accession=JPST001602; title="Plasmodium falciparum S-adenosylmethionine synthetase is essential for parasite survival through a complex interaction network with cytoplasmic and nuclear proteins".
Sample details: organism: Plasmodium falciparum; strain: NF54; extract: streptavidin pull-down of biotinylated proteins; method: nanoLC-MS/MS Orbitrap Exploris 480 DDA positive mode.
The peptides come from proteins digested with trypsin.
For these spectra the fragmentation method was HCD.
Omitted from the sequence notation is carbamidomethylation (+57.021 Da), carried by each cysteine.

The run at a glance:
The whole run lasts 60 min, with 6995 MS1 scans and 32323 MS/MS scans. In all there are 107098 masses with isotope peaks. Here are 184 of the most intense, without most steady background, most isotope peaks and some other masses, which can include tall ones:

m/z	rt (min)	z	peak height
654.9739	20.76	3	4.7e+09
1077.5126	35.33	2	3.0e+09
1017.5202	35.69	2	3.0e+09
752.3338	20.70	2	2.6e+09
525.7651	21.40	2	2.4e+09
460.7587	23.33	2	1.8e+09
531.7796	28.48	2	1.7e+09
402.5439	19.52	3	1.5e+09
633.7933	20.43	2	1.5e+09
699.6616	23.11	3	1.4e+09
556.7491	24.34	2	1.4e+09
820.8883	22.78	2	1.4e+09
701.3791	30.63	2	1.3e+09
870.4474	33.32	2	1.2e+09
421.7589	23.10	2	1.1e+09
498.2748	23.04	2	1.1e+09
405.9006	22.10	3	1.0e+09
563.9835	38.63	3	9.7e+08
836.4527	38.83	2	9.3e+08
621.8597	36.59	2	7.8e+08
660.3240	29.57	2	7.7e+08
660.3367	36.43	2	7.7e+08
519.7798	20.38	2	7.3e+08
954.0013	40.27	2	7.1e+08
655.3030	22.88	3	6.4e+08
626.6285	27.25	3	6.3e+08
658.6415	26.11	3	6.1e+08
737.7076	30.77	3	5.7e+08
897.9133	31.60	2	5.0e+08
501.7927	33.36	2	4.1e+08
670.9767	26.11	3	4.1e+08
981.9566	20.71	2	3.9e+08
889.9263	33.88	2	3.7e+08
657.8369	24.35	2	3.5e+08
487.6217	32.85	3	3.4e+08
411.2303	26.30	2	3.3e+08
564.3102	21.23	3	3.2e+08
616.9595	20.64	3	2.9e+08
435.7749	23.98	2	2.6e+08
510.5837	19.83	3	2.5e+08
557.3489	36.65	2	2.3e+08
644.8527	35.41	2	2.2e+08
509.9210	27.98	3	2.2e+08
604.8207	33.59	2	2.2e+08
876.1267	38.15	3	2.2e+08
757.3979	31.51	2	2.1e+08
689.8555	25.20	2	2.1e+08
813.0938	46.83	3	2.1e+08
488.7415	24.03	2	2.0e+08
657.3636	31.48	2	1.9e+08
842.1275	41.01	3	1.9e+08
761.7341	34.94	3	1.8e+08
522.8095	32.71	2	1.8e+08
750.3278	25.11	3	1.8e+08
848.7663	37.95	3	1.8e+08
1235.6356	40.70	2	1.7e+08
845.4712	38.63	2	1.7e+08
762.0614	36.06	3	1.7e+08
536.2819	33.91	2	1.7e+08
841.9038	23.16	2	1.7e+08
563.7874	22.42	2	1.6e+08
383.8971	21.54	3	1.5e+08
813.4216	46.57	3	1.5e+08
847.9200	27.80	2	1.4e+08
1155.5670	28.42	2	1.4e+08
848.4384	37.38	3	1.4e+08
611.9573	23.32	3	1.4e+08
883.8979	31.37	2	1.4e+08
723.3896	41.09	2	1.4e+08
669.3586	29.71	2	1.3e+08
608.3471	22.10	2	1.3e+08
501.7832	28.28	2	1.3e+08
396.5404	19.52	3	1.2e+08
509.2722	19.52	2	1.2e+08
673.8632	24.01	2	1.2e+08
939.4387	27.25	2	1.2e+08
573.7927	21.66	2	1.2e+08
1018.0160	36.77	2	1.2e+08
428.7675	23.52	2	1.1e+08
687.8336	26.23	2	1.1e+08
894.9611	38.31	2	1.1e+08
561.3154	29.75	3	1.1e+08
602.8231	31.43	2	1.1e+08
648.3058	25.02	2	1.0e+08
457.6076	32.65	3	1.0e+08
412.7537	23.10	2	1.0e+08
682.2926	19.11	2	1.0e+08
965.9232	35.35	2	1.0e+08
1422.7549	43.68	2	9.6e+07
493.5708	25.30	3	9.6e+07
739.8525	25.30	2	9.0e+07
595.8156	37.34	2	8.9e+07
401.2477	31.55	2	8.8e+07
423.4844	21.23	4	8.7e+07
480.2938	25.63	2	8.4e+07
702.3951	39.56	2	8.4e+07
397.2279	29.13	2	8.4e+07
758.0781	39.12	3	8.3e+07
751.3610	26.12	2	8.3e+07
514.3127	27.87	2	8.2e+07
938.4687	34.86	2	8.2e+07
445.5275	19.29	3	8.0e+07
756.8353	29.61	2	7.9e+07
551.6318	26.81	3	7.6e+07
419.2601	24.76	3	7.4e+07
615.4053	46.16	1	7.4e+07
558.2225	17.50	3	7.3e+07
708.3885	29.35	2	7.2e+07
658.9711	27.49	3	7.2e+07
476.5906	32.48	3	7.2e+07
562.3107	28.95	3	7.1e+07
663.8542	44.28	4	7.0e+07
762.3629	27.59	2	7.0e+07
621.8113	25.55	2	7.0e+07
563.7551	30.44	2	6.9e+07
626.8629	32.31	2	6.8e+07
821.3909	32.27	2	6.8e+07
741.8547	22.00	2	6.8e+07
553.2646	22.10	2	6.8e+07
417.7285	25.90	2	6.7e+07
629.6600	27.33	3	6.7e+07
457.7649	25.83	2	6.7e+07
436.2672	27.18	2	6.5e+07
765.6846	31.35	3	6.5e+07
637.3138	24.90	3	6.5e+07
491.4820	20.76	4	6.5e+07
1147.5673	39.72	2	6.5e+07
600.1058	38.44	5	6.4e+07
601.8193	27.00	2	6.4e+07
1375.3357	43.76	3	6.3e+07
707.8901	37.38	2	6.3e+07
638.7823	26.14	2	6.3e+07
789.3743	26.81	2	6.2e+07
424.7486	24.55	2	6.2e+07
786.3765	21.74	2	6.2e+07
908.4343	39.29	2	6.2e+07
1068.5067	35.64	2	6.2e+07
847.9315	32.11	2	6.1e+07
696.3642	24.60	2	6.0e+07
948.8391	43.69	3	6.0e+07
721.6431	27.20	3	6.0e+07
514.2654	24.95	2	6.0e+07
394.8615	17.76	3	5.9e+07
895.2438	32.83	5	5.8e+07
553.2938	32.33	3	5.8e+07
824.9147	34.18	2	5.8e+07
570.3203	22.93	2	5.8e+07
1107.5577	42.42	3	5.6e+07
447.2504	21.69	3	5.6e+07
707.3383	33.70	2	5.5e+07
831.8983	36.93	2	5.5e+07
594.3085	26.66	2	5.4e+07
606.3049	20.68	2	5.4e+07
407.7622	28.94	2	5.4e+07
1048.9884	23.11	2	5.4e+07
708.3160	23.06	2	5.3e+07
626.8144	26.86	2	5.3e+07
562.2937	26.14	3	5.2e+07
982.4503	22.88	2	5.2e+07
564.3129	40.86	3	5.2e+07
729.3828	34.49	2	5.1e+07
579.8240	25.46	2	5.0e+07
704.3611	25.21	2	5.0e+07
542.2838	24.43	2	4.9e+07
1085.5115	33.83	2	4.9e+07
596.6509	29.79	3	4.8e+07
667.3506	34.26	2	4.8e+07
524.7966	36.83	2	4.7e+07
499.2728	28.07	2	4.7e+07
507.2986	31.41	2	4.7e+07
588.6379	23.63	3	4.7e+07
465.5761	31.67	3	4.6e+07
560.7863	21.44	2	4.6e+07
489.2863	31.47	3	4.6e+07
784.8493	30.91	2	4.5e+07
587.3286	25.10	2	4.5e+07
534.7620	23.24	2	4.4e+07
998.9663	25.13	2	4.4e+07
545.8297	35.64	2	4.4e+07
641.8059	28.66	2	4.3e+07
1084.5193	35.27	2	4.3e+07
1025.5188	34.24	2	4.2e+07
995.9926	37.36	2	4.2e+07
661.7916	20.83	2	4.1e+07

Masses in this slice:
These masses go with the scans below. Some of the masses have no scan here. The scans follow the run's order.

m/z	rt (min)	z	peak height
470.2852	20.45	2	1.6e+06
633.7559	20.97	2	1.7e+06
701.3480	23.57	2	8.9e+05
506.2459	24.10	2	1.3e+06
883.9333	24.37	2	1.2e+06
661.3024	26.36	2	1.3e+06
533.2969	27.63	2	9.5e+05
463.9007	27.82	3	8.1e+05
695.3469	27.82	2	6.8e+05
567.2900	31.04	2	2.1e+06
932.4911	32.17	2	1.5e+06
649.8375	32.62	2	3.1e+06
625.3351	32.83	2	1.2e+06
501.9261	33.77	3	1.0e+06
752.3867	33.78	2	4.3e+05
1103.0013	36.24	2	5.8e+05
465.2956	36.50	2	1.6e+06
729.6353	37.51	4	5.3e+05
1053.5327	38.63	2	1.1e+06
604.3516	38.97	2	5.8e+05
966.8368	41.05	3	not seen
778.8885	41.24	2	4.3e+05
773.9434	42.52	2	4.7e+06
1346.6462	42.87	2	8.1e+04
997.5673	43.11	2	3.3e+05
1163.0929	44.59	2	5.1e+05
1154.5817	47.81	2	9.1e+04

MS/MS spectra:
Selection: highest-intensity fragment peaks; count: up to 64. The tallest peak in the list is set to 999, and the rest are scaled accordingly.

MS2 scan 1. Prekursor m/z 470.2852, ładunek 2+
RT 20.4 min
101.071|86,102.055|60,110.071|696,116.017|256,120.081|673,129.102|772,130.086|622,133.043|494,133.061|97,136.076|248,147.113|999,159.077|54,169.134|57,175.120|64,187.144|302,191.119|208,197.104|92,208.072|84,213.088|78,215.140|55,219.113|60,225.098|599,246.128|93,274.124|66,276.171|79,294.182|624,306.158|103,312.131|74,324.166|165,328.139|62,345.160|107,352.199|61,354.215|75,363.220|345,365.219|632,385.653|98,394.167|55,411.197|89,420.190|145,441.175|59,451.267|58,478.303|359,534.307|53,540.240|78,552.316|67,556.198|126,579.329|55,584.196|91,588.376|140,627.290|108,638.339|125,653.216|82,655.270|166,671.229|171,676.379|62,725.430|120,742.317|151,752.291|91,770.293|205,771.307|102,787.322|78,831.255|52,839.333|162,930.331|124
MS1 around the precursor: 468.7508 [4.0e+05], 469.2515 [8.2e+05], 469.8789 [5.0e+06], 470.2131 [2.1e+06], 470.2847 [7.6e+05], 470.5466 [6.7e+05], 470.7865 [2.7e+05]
Annotated peaks:
ion	m/z
y1 +K	147.113
y5	588.376
y6 +H	725.430
y6(2+)	363.220
b2 +TL	215.140
b3 +H	352.199
b5 +SL	552.316
y1-H2O	129.102
y1-NH3	130.086
y6-H2O(2+)	354.215
b5-H2O	534.307
a2	187.144
internal LHSL	451.267
imm(Q)	101.071
imm(H)	110.071
Interpretation: TLHSLLQK [98%]
Probable second peptide in the scan: VSHSEDDCLAFK/3 at m/z 469.88, with y2 294.182, b3 324.166, y3 365.219, b4 411.197, y4 478.303, b5 540.240, b6 655.270, b7 770.293, b8 930.331

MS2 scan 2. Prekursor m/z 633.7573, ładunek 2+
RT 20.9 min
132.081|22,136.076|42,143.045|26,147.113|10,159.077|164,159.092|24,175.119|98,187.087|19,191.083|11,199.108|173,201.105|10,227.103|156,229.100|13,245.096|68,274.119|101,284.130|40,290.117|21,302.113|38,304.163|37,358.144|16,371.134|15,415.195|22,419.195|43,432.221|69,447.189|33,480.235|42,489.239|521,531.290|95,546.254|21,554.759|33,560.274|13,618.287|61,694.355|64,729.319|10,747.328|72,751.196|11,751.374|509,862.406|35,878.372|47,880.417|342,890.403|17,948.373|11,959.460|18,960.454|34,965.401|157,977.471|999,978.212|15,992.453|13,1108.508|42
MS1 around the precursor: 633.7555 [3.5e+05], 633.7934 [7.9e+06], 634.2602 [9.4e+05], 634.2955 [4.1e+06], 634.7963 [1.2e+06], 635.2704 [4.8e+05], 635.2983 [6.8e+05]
Annotated peaks:
ion	m/z
y1 +R	175.119
y2 +E	304.163
y5 +GQE	618.287
y6 +E	747.328
y7 +M	878.372
y8 +S	965.401
b2 +DW	302.113
y3-H2O	415.195
y6-H2O	729.319
y8-NH3	948.373
b3-H2O	371.134
a2	274.119
imm(W)	159.092
Interpretation: DWSMEGQEER [98%]
Probable second peptide in the scan: SAMPEGYVQER/2 at m/z 633.79, with b2 159.077, b3 290.117, y3 432.221, y4 531.290, y5 694.355, y6 751.374, y7 880.417, y8 977.471, y9 1108.508

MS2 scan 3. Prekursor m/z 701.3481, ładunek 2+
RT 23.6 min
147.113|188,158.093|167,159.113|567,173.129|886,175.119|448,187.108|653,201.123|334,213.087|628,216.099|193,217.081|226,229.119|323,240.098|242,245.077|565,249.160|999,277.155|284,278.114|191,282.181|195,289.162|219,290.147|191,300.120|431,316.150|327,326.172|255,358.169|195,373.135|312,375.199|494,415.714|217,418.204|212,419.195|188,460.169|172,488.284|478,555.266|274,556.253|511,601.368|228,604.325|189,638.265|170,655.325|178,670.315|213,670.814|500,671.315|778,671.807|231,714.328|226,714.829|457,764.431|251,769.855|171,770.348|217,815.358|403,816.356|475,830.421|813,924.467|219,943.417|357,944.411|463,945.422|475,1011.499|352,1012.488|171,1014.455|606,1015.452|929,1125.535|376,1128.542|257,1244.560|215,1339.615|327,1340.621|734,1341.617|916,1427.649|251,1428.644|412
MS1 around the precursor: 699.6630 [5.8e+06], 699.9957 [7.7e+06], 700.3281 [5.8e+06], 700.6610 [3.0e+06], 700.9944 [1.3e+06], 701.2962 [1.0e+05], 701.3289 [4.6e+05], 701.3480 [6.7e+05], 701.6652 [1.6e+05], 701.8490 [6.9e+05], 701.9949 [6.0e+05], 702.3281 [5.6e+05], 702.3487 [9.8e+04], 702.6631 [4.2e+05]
Annotated peaks:
ion	m/z
y1 +K	147.113
y3 +NN	375.199
y4 +I	488.284
y5 +I	601.368
y6 +Y	764.431
y7 +C	924.467
y8 +S	1011.499
y9 +N	1125.535
b2 +IY	277.155
b5 +NSC	638.265
y3-NH3	358.169
a2	249.160
Interpretation: IYNSCYIINNK [99%]

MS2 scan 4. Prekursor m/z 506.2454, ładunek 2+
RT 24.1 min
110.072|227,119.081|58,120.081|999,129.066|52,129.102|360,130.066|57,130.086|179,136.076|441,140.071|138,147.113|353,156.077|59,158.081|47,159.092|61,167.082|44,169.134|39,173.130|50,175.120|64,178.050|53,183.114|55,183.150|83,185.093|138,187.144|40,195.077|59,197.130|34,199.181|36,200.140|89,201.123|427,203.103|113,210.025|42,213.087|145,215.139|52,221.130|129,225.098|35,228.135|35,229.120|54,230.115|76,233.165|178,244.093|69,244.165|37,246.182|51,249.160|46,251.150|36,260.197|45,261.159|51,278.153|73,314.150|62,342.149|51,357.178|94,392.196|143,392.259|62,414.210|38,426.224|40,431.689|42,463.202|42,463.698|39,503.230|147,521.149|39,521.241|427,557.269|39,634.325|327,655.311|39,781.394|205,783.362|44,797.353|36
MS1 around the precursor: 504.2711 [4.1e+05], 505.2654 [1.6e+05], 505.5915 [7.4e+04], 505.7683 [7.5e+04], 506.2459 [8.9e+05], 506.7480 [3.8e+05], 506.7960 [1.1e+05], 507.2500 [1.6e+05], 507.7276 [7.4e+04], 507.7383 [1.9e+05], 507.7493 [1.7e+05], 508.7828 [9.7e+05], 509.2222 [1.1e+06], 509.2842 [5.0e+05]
Annotated peaks:
ion	m/z
y1 +K	147.113
y2 +M	278.153
y3 +N	392.196
y4 +E	521.241
y5 +I	634.325
y6 +F	781.394
y1-H2O	129.102
y1-NH3	130.086
y4-H2O	503.230
b2-H2O	213.087
a2	203.103
internal FI-CO	233.165
internal EN	244.093
internal FI	261.159
internal IEN	357.178
imm(F)	120.081
Interpretation: ETFIENMK [99%]

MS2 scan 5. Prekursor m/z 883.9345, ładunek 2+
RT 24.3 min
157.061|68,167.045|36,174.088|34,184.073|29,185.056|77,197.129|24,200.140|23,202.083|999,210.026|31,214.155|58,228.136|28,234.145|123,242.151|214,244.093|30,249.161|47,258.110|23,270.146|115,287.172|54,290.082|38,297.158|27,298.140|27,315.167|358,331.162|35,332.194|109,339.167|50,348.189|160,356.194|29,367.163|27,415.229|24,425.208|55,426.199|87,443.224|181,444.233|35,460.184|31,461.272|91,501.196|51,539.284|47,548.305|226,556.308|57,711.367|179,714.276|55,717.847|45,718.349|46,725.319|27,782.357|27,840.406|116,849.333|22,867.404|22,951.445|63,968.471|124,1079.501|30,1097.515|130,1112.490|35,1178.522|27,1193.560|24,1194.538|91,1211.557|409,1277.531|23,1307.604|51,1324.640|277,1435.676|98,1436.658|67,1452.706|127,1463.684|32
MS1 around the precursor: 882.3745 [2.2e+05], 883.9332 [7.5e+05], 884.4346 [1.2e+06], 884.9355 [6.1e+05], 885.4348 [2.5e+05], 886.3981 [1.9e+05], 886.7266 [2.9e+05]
Annotated peaks:
ion	m/z
y2 +SK	234.145
y3 +N	348.189
y4 +L	461.272
y5 +S	548.305
y6 +Y	711.367
y7 +E	840.406
y8 +Q	968.471
y9 +E	1097.515
y10 +N	1211.557
y11 +I	1324.640
y12 +Q	1452.706
b2 +SN	202.083
b3 +I	315.167
b4 +Q	443.224
b5 +I	556.308
y3-NH3	331.162
y8-NH3	951.445
y9-H2O	1079.501
y10-NH3	1194.538
y11-NH3	1307.604
y12-NH3	1435.676
y12-H2O(2+)	717.847
b2-H2O	184.073
b2-NH3	185.056
b3-H2O	297.158
b3-NH3	298.140
b4-NH3	426.199
b5-NH3	539.284
a2	174.088
a3	287.172
a4	415.229
internal NI-CO	200.140
internal IQ-CO	214.155
internal NI	228.136
internal IQ	242.151
internal NE	244.093
internal EQ	258.110
internal NIQ	356.194
internal NEQE	501.196
y12-H2O(2+)+i	718.349
Interpretation: SNIQINEQEYSLNSK [99%]

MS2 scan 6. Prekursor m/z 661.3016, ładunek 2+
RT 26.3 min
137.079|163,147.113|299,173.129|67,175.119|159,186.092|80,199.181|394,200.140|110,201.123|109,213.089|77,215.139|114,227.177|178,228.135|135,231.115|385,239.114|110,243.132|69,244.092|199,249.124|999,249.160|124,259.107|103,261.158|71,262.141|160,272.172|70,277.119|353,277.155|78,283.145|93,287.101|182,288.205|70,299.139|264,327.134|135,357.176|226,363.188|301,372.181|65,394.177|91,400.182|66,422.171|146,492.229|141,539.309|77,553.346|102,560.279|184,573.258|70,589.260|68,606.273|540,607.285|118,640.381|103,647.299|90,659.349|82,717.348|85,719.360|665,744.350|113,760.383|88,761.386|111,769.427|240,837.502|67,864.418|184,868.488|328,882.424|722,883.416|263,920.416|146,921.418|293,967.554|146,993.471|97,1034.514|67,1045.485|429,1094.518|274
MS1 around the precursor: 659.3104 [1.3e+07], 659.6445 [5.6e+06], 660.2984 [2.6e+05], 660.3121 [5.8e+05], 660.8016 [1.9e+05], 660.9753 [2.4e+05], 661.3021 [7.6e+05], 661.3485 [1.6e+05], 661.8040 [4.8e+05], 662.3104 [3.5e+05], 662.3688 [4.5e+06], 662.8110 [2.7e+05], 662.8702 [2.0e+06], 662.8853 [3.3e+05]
Annotated peaks:
ion	m/z
y1 +K	147.113
y2 +D	262.141
y3 +T	363.188
y4 +E	492.229
y5 +N	606.273
y6 +L	719.360
y7 +Y	882.424
y8 +Y	1045.485
b2 +EF	277.119
y7-H2O	864.418
b2-H2O	259.107
b3-H2O	422.171
a2	249.124
internal LN-CO	200.140
internal LN	228.135
internal NE	244.092
internal YL-CO	249.160
internal YL	277.155
internal YY-CO	299.139
internal YY	327.134
internal LNE	357.176
Interpretation: EFYYLNETDK [99%]

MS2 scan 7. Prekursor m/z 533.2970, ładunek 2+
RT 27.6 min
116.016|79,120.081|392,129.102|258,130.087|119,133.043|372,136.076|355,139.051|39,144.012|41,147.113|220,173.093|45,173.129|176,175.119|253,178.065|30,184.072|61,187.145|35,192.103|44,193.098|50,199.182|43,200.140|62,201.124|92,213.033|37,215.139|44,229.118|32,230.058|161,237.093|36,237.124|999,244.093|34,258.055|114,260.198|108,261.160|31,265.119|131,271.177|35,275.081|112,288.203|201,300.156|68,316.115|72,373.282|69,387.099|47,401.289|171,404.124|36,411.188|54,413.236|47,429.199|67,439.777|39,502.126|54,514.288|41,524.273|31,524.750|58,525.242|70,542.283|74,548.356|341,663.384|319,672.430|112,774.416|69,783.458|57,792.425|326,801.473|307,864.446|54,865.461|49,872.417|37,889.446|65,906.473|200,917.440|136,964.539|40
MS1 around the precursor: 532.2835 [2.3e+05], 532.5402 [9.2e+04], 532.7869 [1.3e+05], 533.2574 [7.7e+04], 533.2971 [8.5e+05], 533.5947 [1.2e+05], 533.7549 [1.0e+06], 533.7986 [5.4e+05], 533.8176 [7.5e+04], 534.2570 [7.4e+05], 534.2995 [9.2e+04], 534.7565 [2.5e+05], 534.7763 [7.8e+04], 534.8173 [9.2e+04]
Annotated peaks:
ion	m/z
y1 +K	147.113
y2 +I	260.198
y3 +L	373.282
y6 +GEL	672.430
y7 +E	801.473
y8 +Y	964.539
b2 +TY	265.119
y1-H2O	129.102
y1-NH3	130.087
y7-H2O	783.458
a2	237.124
internal GEL	300.156
internal EGE	316.115
internal EGEL	429.199
imm(Y)	136.076
Interpretation: TYEGELLIK [99%]

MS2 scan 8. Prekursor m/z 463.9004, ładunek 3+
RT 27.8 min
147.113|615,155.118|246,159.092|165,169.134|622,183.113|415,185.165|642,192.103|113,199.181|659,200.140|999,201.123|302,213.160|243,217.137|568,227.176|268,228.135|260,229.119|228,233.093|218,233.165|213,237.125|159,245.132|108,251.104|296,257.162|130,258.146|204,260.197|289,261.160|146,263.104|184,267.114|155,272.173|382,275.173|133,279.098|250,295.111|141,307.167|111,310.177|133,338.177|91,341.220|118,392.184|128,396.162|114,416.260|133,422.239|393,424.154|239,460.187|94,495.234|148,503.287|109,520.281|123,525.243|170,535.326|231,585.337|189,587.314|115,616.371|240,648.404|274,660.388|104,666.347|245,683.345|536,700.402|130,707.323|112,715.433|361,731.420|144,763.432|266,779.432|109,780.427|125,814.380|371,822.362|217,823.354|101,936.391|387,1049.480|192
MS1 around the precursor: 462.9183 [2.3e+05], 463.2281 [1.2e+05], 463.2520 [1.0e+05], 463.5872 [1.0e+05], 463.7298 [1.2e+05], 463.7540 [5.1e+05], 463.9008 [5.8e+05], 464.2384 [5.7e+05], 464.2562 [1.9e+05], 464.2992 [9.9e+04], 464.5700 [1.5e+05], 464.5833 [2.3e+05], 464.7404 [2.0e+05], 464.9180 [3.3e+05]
Annotated peaks:
ion	m/z
y1 +K	147.113
y2 +Y	310.177
y5 +MEH	707.323
y7 +ND	936.391
y8 +L	1049.480
y8(2+)	525.243
b2 +NL	228.135
b3 +I	341.220
y7-NH3(2+)	460.187
b6-NH3	666.347
a2	200.140
Interpretation: NLILNDMEHYK [99%]

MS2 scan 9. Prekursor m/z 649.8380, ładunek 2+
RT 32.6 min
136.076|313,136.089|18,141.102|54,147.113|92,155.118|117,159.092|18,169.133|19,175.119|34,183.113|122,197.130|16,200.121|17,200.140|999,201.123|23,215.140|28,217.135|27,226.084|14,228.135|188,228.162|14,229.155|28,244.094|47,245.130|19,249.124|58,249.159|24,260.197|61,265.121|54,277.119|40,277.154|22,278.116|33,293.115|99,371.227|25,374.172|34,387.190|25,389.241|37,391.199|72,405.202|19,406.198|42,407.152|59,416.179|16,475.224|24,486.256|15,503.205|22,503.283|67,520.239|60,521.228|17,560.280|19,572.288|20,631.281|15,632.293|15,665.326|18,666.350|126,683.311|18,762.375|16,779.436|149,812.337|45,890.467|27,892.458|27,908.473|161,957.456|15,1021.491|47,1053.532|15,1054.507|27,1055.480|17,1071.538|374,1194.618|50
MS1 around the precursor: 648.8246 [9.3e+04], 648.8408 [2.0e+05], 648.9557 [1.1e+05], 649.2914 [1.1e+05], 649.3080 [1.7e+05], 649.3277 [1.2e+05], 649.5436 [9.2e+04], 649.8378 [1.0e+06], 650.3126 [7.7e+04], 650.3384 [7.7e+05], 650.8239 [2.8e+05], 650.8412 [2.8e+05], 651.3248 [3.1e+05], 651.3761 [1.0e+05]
Annotated peaks:
ion	m/z
y1 +K	147.113
y2 +L	260.197
y3 +E	389.241
y4 +N	503.283
y5 +Y	666.350
y6 +I	779.436
y7 +E	908.473
y8 +Y	1071.538
b2 +NI	228.135
b3 +Y	391.199
b4 +E	520.239
y3-H2O	371.227
y4-NH3	486.256
y7-H2O	890.467
y8-H2O	1053.532
y8-NH3	1054.507
b3-NH3	374.172
a2	200.140
internal NE-H2O	226.084
internal NE	244.094
internal IY-CO	249.159
internal YE-CO	265.121
internal IY	277.154
internal YN	278.116
internal YE	293.115
internal IYE	406.198
imm(Y)	136.076
Interpretation: NIYEIYNELK [99%]

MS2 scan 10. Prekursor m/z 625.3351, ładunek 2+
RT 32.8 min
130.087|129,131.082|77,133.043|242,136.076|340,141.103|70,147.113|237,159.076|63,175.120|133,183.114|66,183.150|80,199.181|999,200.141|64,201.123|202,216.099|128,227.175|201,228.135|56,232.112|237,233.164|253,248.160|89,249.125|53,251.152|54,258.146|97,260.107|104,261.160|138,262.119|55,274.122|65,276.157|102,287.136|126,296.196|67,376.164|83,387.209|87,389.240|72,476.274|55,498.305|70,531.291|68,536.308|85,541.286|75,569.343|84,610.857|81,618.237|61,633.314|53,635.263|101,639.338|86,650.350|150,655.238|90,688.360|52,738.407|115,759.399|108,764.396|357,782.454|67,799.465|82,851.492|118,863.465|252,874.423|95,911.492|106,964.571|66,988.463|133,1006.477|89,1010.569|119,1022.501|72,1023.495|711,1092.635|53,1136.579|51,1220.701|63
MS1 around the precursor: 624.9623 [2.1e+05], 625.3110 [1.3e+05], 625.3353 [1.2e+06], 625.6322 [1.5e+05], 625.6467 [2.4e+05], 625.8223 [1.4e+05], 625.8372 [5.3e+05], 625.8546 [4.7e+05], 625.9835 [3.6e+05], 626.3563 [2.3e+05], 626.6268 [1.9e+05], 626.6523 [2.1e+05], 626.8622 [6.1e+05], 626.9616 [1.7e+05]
Annotated peaks:
ion	m/z
y1 +K	147.113
y2 +E	276.157
y3 +L	389.240
y4 +F	536.308
y5 +N	650.350
y6 +N	764.396
y7 +V	863.465
y8 +C	1023.495
y9 +I	1136.579
b2 +LI	227.175
b3 +C	387.209
y1-NH3	130.087
y2-H2O	258.146
y8-NH3	1006.477
a2	199.181
internal CV-CO	232.112
internal FL-CO	233.164
internal CV	260.107
internal FL	261.160
internal NF	262.119
internal IC	274.122
internal NNF	376.164
imm(C(cam))	133.043
Interpretation: LICVNNFLEK [99%]
Probable second peptide in the scan: SAGAILVYDITK/2 at m/z 625.85, with b2 159.076, b3 216.099, y2 248.160, b4 287.136, y4 476.274, y5 639.338, y6 738.407, y7 851.492, y8 964.571, y10 1092.635

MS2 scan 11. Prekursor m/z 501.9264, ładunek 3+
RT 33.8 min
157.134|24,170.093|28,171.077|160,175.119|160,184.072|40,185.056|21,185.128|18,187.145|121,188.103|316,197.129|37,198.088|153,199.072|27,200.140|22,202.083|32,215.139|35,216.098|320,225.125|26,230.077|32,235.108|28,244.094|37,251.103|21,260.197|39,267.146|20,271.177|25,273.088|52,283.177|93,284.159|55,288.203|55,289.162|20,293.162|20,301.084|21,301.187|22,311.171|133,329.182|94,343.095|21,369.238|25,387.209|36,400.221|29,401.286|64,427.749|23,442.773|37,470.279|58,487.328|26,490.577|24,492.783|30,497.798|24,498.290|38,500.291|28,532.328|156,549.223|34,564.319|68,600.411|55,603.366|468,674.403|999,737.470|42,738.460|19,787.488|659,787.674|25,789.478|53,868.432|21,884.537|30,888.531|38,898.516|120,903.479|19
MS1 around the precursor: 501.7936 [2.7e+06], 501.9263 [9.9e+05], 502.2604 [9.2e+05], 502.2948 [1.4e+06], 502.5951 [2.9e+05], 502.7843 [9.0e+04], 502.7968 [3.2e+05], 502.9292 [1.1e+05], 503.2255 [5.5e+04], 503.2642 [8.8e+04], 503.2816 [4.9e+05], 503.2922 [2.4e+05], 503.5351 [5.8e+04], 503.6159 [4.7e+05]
Annotated peaks:
ion	m/z
y2 +IK	260.197
y3(2+) +L	187.145
y4 +N	487.328
y5 +I	600.411
y6 +H	737.470
y6(2+)	369.238
y7 +F	884.537
y7(2+)	442.773
y9(2+) +DQ	564.319
b2 +ND	230.077
y8-NH3(2+)	498.290
a2	202.083
Interpretation: NDFDQFHINLIK [90%]
Probable second peptide in the scan: NTLAAMLIR/2 at m/z 501.79, with y1 175.119, b2 216.098, y2 288.203, b3 329.182, b4 400.221, y3 401.286, y4 532.328, y5 603.366, y6 674.403, y7 787.488, y8 888.531

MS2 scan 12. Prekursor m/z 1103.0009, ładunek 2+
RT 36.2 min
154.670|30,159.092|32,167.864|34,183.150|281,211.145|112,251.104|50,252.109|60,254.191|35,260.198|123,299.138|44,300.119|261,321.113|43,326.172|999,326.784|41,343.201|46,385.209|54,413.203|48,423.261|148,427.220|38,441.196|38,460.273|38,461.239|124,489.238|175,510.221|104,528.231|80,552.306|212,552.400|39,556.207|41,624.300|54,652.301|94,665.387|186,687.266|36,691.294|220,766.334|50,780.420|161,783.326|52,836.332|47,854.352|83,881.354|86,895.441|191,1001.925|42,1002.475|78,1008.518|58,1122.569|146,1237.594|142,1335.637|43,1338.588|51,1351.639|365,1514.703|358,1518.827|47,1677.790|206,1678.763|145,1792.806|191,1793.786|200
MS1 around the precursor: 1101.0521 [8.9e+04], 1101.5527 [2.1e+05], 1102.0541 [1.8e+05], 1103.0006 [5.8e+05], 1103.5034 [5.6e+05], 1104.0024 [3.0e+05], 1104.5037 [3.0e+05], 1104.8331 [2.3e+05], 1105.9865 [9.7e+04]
Annotated peaks:
ion	m/z
y2 +LK	260.198
y3 +Y	423.261
y4 +E	552.306
y5 +I	665.387
y6 +D	780.420
y7 +D	895.441
y8 +I	1008.518
y9 +N	1122.569
y10 +D	1237.594
y11 +N	1351.639
y12 +Y	1514.703
y14 +DY	1792.806
b3 +SDP	300.119
b4 +L	413.203
b5 +D	528.231
b6 +Y	691.294
b7 +Y	854.352
b5-H2O	510.221
a4	385.209
internal PL-CO	183.150
internal PL	211.145
internal DPL	326.172
internal DPLD	441.196
internal PLDY	489.238
internal DYYN	556.207
internal PLDYY	652.301
Interpretation: SDPLDYYNDNIDDIEYLK [99%]

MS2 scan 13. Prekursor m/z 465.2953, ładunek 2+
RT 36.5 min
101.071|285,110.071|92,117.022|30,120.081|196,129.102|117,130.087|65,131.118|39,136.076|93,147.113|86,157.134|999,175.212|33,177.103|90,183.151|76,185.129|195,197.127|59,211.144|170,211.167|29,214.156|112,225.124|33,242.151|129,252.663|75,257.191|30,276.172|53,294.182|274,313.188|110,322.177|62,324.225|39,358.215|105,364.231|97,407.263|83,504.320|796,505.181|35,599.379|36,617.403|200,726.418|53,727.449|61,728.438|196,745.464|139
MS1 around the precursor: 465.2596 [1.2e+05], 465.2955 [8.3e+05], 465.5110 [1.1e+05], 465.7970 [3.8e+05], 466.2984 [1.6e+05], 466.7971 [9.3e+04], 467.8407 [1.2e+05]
Annotated peaks:
ion	m/z
y1 +K	147.113
y2 +F	294.182
y3 +L	407.263
y4 +P	504.320
y4(2+)	252.663
y5 +I	617.403
y6 +Q	745.464
b2 +AL	185.129
b3 +Q	313.188
y1-H2O	129.102
y1-NH3	130.087
y2-H2O	276.172
y6-NH3	728.438
a2	157.134
internal IP-CO	183.151
internal IP	211.144
internal LQ-CO	214.156
internal LQ	242.151
internal PLF	358.215
imm(Q)	101.071
imm(F)	120.081
Interpretation: ALQIPLFK [99%]

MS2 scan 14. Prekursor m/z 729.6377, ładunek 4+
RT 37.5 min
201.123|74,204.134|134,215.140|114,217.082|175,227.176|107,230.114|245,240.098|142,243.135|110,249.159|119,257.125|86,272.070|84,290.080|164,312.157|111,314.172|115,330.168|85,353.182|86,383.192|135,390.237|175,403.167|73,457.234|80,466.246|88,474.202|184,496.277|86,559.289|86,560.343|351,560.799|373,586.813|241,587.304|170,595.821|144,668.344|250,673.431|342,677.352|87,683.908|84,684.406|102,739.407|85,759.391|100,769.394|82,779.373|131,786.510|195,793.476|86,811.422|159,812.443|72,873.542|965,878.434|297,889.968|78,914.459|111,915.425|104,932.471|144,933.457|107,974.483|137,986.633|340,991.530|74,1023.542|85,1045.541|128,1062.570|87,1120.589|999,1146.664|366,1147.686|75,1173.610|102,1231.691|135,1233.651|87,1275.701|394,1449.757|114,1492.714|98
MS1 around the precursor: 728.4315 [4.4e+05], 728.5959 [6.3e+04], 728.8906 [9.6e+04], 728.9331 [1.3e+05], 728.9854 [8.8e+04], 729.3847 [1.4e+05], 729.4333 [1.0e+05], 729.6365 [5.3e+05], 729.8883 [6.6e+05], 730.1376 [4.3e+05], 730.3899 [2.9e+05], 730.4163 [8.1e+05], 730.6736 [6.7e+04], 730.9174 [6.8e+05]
Annotated peaks:
ion	m/z
y6	793.476
y8 +DD	1023.542
y9 +P	1120.589
y9(2+)	560.799
y12 +SEI	1449.757
b2 +QQ	257.125
b10	1062.570
b11(2+) +Q	595.821
b12(2+) +Y	677.352
b2-NH3	240.098
b3-NH3	353.182
b9-NH3	932.471
b9-H2O(2+)	466.246
b10-NH3	1045.541
b11-NH3	1173.610
b11-H2O(2+)	586.813
b11-NH3(2+)	587.304
b12-H2O(2+)	668.344
b16-NH3(2+)	889.968
internal ISE-H2O	312.157
internal ISE	330.168
Interpretation: QQLIAHNGSIQYISEIPDDLKELYK [90%]
Probable second peptide in the scan: AIECISIIGLSVGK/2 at m/z 730.42, with y2 204.134, b3 314.172, y4 390.237, b4 474.202, y6 560.343, y7 673.431, y8 786.510, y9 873.542, y10 986.633, y11 1146.664, y12 1275.701

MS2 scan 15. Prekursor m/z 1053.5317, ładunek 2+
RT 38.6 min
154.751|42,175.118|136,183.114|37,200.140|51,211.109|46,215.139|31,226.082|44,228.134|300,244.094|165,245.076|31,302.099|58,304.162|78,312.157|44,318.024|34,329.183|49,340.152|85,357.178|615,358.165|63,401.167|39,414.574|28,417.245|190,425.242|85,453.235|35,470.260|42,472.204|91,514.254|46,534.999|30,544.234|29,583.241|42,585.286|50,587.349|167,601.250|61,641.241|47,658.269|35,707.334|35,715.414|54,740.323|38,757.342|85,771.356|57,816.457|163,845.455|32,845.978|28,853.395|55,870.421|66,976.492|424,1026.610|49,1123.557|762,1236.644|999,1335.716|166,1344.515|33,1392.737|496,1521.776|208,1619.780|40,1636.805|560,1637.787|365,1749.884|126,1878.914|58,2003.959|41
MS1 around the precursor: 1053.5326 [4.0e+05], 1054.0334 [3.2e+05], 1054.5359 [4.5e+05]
Annotated peaks:
ion	m/z
y1 +R	175.118
y2 +E	304.162
y3 +L	417.245
y5 +GI	587.349
y6 +Q	715.414
y7 +T	816.457
y8 +C	976.492
y9 +F	1123.557
y10 +L	1236.644
y11 +V	1335.716
y12 +G	1392.737
y13 +E	1521.776
y14 +D	1636.805
y15 +I	1749.884
y16 +E	1878.914
b2 +IN	228.134
b3 +E	357.178
b4 +I	470.260
b5 +D	585.286
b7 +EG	771.356
b8 +V	870.421
y14-NH3	1619.780
b2-NH3	211.109
b3-NH3	340.152
b4-NH3	453.235
b8-NH3	853.395
a2	200.140
a3	329.183
internal NE-H2O	226.082
internal NE	244.094
internal DE	245.076
internal DEG	302.099
internal DEGV	401.167
internal NEID	472.204
Interpretation: INEIDEGVLFCTQGILER [99%]

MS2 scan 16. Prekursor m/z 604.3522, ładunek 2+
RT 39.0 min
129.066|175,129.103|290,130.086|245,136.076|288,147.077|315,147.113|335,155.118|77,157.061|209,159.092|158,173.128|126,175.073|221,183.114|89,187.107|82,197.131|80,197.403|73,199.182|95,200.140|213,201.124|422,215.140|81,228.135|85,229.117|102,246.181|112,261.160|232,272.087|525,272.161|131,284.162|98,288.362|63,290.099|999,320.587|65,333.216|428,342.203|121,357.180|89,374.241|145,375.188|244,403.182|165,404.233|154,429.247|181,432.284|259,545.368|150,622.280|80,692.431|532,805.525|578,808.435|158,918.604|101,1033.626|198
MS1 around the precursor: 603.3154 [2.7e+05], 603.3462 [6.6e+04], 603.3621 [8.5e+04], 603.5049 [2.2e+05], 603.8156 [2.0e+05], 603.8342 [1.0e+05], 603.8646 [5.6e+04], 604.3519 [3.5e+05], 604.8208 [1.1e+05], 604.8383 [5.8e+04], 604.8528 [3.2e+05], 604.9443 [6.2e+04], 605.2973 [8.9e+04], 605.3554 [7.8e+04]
Annotated peaks:
ion	m/z
y1 +K	147.113
y2 +V	246.181
y3 +S	333.216
y4 +V	432.284
y5 +L	545.368
y6 +F	692.431
y7 +L	805.525
y8 +I	918.604
y9 +D	1033.626
b2 +SS	175.073
b3 +D	290.099
b4 +I	403.182
y1-H2O	129.103
y1-NH3	130.086
b2-H2O	157.061
b3-H2O	272.087
a2	147.077
a4	375.188
internal VS	187.107
internal DI-CO	201.124
internal DI	229.117
internal LF	261.160
internal DIL	342.203
internal ILF	374.241
Interpretation: SSDILFLVSVK [99%]

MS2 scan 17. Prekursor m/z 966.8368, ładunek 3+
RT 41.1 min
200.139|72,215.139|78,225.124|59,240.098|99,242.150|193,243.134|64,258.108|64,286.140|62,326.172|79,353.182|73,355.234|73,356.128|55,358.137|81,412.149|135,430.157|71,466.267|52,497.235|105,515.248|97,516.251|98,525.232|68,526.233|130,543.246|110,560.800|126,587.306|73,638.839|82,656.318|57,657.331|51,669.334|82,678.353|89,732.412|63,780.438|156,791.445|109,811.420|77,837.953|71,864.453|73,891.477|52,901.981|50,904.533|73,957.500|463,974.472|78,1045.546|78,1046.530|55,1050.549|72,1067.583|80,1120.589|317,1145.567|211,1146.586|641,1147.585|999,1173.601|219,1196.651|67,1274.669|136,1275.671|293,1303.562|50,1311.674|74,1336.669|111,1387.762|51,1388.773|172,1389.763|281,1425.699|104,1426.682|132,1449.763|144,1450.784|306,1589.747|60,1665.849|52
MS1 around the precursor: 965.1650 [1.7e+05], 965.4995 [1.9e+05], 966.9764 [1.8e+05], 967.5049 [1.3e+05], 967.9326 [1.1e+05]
Against scan 14, this peptide measures about 17.03 Da lighter. Shared peaks include that scan's y9 and y9(2+). Shifted by that mass, divided by the ion's charge: that scan's b2 to 240.098, b10 to 1045.546, b11(2+) to 587.306.
Annotated peaks:
ion	m/z
y9	1120.589
y9(2+)	560.800
b2 +(pyro)-QQ	240.098
b3 +L	353.182
b4 +I	466.267
b10	1045.546
b11 +Q	1173.601
b11(2+)	587.306
b12 +Y	1336.669
b13 +I	1449.763
y7-NH3	891.477
b6-NH3	657.331
Interpretation: (pyro)-QQLIAHNGSIQYISEIPDDLKELYK [90%]

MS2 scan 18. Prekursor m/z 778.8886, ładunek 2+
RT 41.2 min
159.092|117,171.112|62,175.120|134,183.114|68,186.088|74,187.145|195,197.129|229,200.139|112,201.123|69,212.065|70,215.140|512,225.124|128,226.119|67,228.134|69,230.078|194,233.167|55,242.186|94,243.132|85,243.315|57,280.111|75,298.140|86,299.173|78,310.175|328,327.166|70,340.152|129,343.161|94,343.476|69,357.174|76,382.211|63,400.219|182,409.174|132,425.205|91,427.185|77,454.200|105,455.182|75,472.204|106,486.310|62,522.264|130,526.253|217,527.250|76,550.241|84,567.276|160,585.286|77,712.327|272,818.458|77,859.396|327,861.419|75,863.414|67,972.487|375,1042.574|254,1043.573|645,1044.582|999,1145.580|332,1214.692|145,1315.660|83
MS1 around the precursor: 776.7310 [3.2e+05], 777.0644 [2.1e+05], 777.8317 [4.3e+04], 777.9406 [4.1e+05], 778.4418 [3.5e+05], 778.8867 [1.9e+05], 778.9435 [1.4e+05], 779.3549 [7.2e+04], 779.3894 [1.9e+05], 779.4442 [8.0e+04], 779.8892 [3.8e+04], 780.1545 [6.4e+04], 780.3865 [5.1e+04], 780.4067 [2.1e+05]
Annotated peaks:
ion	m/z
y2 +YK	310.175
y3 +D	425.205
y4 +T	526.253
y5 +W	712.327
y6 +F	859.396
y7 +L	972.487
b2 +EL	243.132
b4 +DN	472.204
b5 +I	585.286
b2-H2O	225.124
b3-H2O	340.152
b4-H2O	454.200
b4-NH3	455.182
b5-H2O	567.276
a2	215.140
internal LDN	343.161
imm(W)	159.092
Interpretation: ELDNILFWTDYK [99%]

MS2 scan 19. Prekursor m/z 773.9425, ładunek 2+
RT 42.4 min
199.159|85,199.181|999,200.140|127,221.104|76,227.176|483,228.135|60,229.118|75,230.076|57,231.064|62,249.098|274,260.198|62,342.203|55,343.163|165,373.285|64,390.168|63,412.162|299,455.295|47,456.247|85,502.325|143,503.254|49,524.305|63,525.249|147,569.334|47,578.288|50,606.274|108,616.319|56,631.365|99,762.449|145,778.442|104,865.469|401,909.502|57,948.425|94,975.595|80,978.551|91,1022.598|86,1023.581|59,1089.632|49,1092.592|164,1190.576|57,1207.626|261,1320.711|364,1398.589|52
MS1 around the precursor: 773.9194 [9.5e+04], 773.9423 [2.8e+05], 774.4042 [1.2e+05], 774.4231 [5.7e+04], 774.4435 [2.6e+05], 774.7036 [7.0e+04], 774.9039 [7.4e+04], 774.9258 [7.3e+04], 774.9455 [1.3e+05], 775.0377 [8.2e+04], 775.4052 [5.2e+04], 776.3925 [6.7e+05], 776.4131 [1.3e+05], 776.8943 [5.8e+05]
Annotated peaks:
ion	m/z
y2 +IK	260.198
y3 +L	373.285
y4 +E	502.325
y5 +E	631.365
y6 +F	778.442
y7 +S	865.469
y8 +I	978.551
y9 +N	1092.592
y10 +D	1207.626
y11 +L	1320.711
b2 +II	227.176
b4 +LD	455.295
b5 +N	569.334
y10-NH3	1190.576
a2	199.181
internal NI-CO	200.140
internal NI	228.135
internal LD	229.118
internal DN	230.076
internal ILD	342.203
internal LDN	343.163
internal ILDN	456.247
Interpretation: IILDNISFEELIK [99%]

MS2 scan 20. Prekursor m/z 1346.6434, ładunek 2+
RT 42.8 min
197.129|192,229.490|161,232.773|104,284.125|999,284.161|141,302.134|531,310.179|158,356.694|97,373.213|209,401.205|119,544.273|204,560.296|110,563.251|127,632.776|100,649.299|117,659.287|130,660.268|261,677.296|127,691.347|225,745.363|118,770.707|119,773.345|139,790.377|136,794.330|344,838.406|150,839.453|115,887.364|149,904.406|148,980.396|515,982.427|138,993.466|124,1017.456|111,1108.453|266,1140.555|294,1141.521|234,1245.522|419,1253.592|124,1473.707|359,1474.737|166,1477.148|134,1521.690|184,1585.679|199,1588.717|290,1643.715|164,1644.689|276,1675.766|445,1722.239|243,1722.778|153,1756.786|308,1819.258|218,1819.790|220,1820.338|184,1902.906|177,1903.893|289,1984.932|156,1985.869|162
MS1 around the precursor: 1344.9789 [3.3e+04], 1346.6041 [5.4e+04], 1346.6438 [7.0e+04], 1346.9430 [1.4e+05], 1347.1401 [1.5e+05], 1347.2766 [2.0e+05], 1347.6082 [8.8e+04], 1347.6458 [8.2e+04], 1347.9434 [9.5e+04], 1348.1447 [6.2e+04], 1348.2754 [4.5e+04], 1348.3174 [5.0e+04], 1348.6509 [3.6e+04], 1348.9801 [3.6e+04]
Annotated peaks:
ion	m/z
y2 +YK	310.179
y4 +SF	544.273
y5 +F	691.347
y6 +F	838.406
y9 +SNT	1140.555
y12 +GYI	1473.707
y13 +N(deam)	1588.717
y14 +S	1675.766
y16 +NL	1902.906
b5	563.251
b6 +N	677.296
b7 +I	790.377
b8 +N	904.406
b6-H2O	659.287
b6-NH3	660.268
b7-NH3	773.345
a6	649.299
Interpretation: IGYNDNINLSN(deam)GYISNTFFSFYK [90%]

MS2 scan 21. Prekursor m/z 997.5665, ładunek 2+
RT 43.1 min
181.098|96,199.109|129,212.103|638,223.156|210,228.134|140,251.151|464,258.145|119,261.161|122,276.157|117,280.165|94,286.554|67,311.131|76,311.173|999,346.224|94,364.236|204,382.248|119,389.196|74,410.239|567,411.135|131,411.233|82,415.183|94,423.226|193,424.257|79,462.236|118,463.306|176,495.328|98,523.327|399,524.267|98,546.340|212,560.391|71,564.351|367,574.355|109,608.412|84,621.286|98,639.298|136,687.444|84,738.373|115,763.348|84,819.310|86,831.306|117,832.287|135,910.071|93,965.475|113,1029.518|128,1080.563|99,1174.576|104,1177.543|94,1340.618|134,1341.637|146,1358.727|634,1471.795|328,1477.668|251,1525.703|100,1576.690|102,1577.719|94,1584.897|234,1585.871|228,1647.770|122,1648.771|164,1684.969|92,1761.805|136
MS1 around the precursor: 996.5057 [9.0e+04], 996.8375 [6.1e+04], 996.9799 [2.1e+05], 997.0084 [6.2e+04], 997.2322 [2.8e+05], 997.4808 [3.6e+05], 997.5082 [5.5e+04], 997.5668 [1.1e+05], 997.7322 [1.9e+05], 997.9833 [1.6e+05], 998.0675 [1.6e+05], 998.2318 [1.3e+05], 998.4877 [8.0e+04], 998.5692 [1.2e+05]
Annotated peaks:
ion	m/z
y5	574.355
y6 +L	687.444
y12	1358.727
y13 +I	1471.795
y14 +L	1584.897
b2 +PN	212.103
b3 +V	311.173
b4 +V	410.239
b5 +L	523.327
a4	382.248
a5	495.328
internal GEEV	415.183
Interpretation: PNVVLIGEEVEQLNLSLK [90%]

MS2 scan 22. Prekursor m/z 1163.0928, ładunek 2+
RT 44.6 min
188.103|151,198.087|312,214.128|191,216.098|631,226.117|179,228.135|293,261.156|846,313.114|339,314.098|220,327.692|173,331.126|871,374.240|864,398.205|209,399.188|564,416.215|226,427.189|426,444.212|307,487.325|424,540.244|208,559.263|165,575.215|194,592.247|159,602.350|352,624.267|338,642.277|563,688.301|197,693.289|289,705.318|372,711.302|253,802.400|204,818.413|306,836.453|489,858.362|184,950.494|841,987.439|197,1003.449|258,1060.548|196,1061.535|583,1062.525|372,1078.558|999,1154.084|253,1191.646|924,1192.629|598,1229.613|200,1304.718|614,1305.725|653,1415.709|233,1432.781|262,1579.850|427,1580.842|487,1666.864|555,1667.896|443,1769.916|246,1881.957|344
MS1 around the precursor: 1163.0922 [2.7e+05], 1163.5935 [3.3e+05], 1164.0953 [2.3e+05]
Annotated peaks:
ion	m/z
y2 +NK	261.156
y3 +L	374.240
y4 +I	487.325
y5 +D	602.350
y7 +SF	836.453
y8 +N	950.494
y9 +Q	1078.558
y10 +I	1191.646
y11 +L	1304.718
y12 +Q	1432.781
y13 +F	1579.850
y14 +S	1666.864
y16 +NT	1881.957
b2 +QS	216.098
b3 +D	331.126
b4 +I	444.212
y9-H2O	1060.548
y9-NH3	1061.535
b2-H2O	198.087
b3-H2O	313.114
b3-NH3	314.098
b4-NH3	427.189
b5-H2O	540.244
b6-NH3	642.277
b9-H2O	1003.449
b11-H2O	1229.613
a2	188.103
a4	416.215
p-H2O(2+)	1154.084
internal IN	228.135
y11+i	1305.725
y13+i	1580.842
Interpretation: QSDINTSFQLIQNSFDILNK [99%]

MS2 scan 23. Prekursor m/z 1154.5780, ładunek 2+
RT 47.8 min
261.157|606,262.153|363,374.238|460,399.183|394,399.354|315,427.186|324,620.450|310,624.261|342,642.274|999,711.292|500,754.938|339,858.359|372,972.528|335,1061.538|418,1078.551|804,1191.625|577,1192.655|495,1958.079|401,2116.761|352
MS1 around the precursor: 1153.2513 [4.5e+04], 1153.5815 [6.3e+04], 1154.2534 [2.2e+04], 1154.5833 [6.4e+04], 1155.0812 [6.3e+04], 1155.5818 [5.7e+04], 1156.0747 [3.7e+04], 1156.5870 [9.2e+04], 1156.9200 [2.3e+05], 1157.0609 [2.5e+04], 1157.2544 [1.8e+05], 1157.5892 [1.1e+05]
Compared with scan 22, this peptide measures about 17.03 Da lighter. Shared peaks include that scan's y2, y3, y9 and y10. Shifted by that mass: scan 22's b4 to 427.186.
Annotated peaks:
ion	m/z
y2 +NK	261.157
y3 +L	374.238
y9	1078.551
y10 +I	1191.625
b4	427.186
b6 +NT	642.274
y9-NH3	1061.538
b6-H2O	624.261
b7-H2O	711.292
b8-H2O	858.359
Interpretation: (pyro)-QSDINTSFQLIQNSFDILNK [90%]

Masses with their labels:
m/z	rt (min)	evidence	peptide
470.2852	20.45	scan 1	TLHSLLQK
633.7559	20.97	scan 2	DWSMEGQEER
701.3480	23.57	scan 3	IYNSCYIINNK
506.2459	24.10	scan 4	ETFIENMK
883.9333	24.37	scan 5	SNIQINEQEYSLNSK
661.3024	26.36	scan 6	EFYYLNETDK
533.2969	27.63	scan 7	TYEGELLIK
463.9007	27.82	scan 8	NLILNDMEHYK
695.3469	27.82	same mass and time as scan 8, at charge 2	NLILNDMEHYK
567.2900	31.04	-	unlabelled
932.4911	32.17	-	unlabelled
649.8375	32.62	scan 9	NIYEIYNELK
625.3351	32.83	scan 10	LICVNNFLEK
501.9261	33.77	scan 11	NDFDQFHINLIK
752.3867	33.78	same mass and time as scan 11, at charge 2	NDFDQFHINLIK
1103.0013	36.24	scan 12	SDPLDYYNDNIDDIEYLK
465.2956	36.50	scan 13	ALQIPLFK
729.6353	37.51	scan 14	QQLIAHNGSIQYISEIPDDLKELYK
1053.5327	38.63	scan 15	INEIDEGVLFCTQGILER
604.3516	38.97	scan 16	SSDILFLVSVK
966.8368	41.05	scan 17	(pyro)-QQLIAHNGSIQYISEIPDDLKELYK
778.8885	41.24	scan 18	ELDNILFWTDYK
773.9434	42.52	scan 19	IILDNISFEELIK
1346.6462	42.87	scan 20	IGYNDNINLSN(deam)GYISNTFFSFYK
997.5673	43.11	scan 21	PNVVLIGEEVEQLNLSLK
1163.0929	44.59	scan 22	QSDINTSFQLIQNSFDILNK
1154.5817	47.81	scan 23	(pyro)-QSDINTSFQLIQNSFDILNK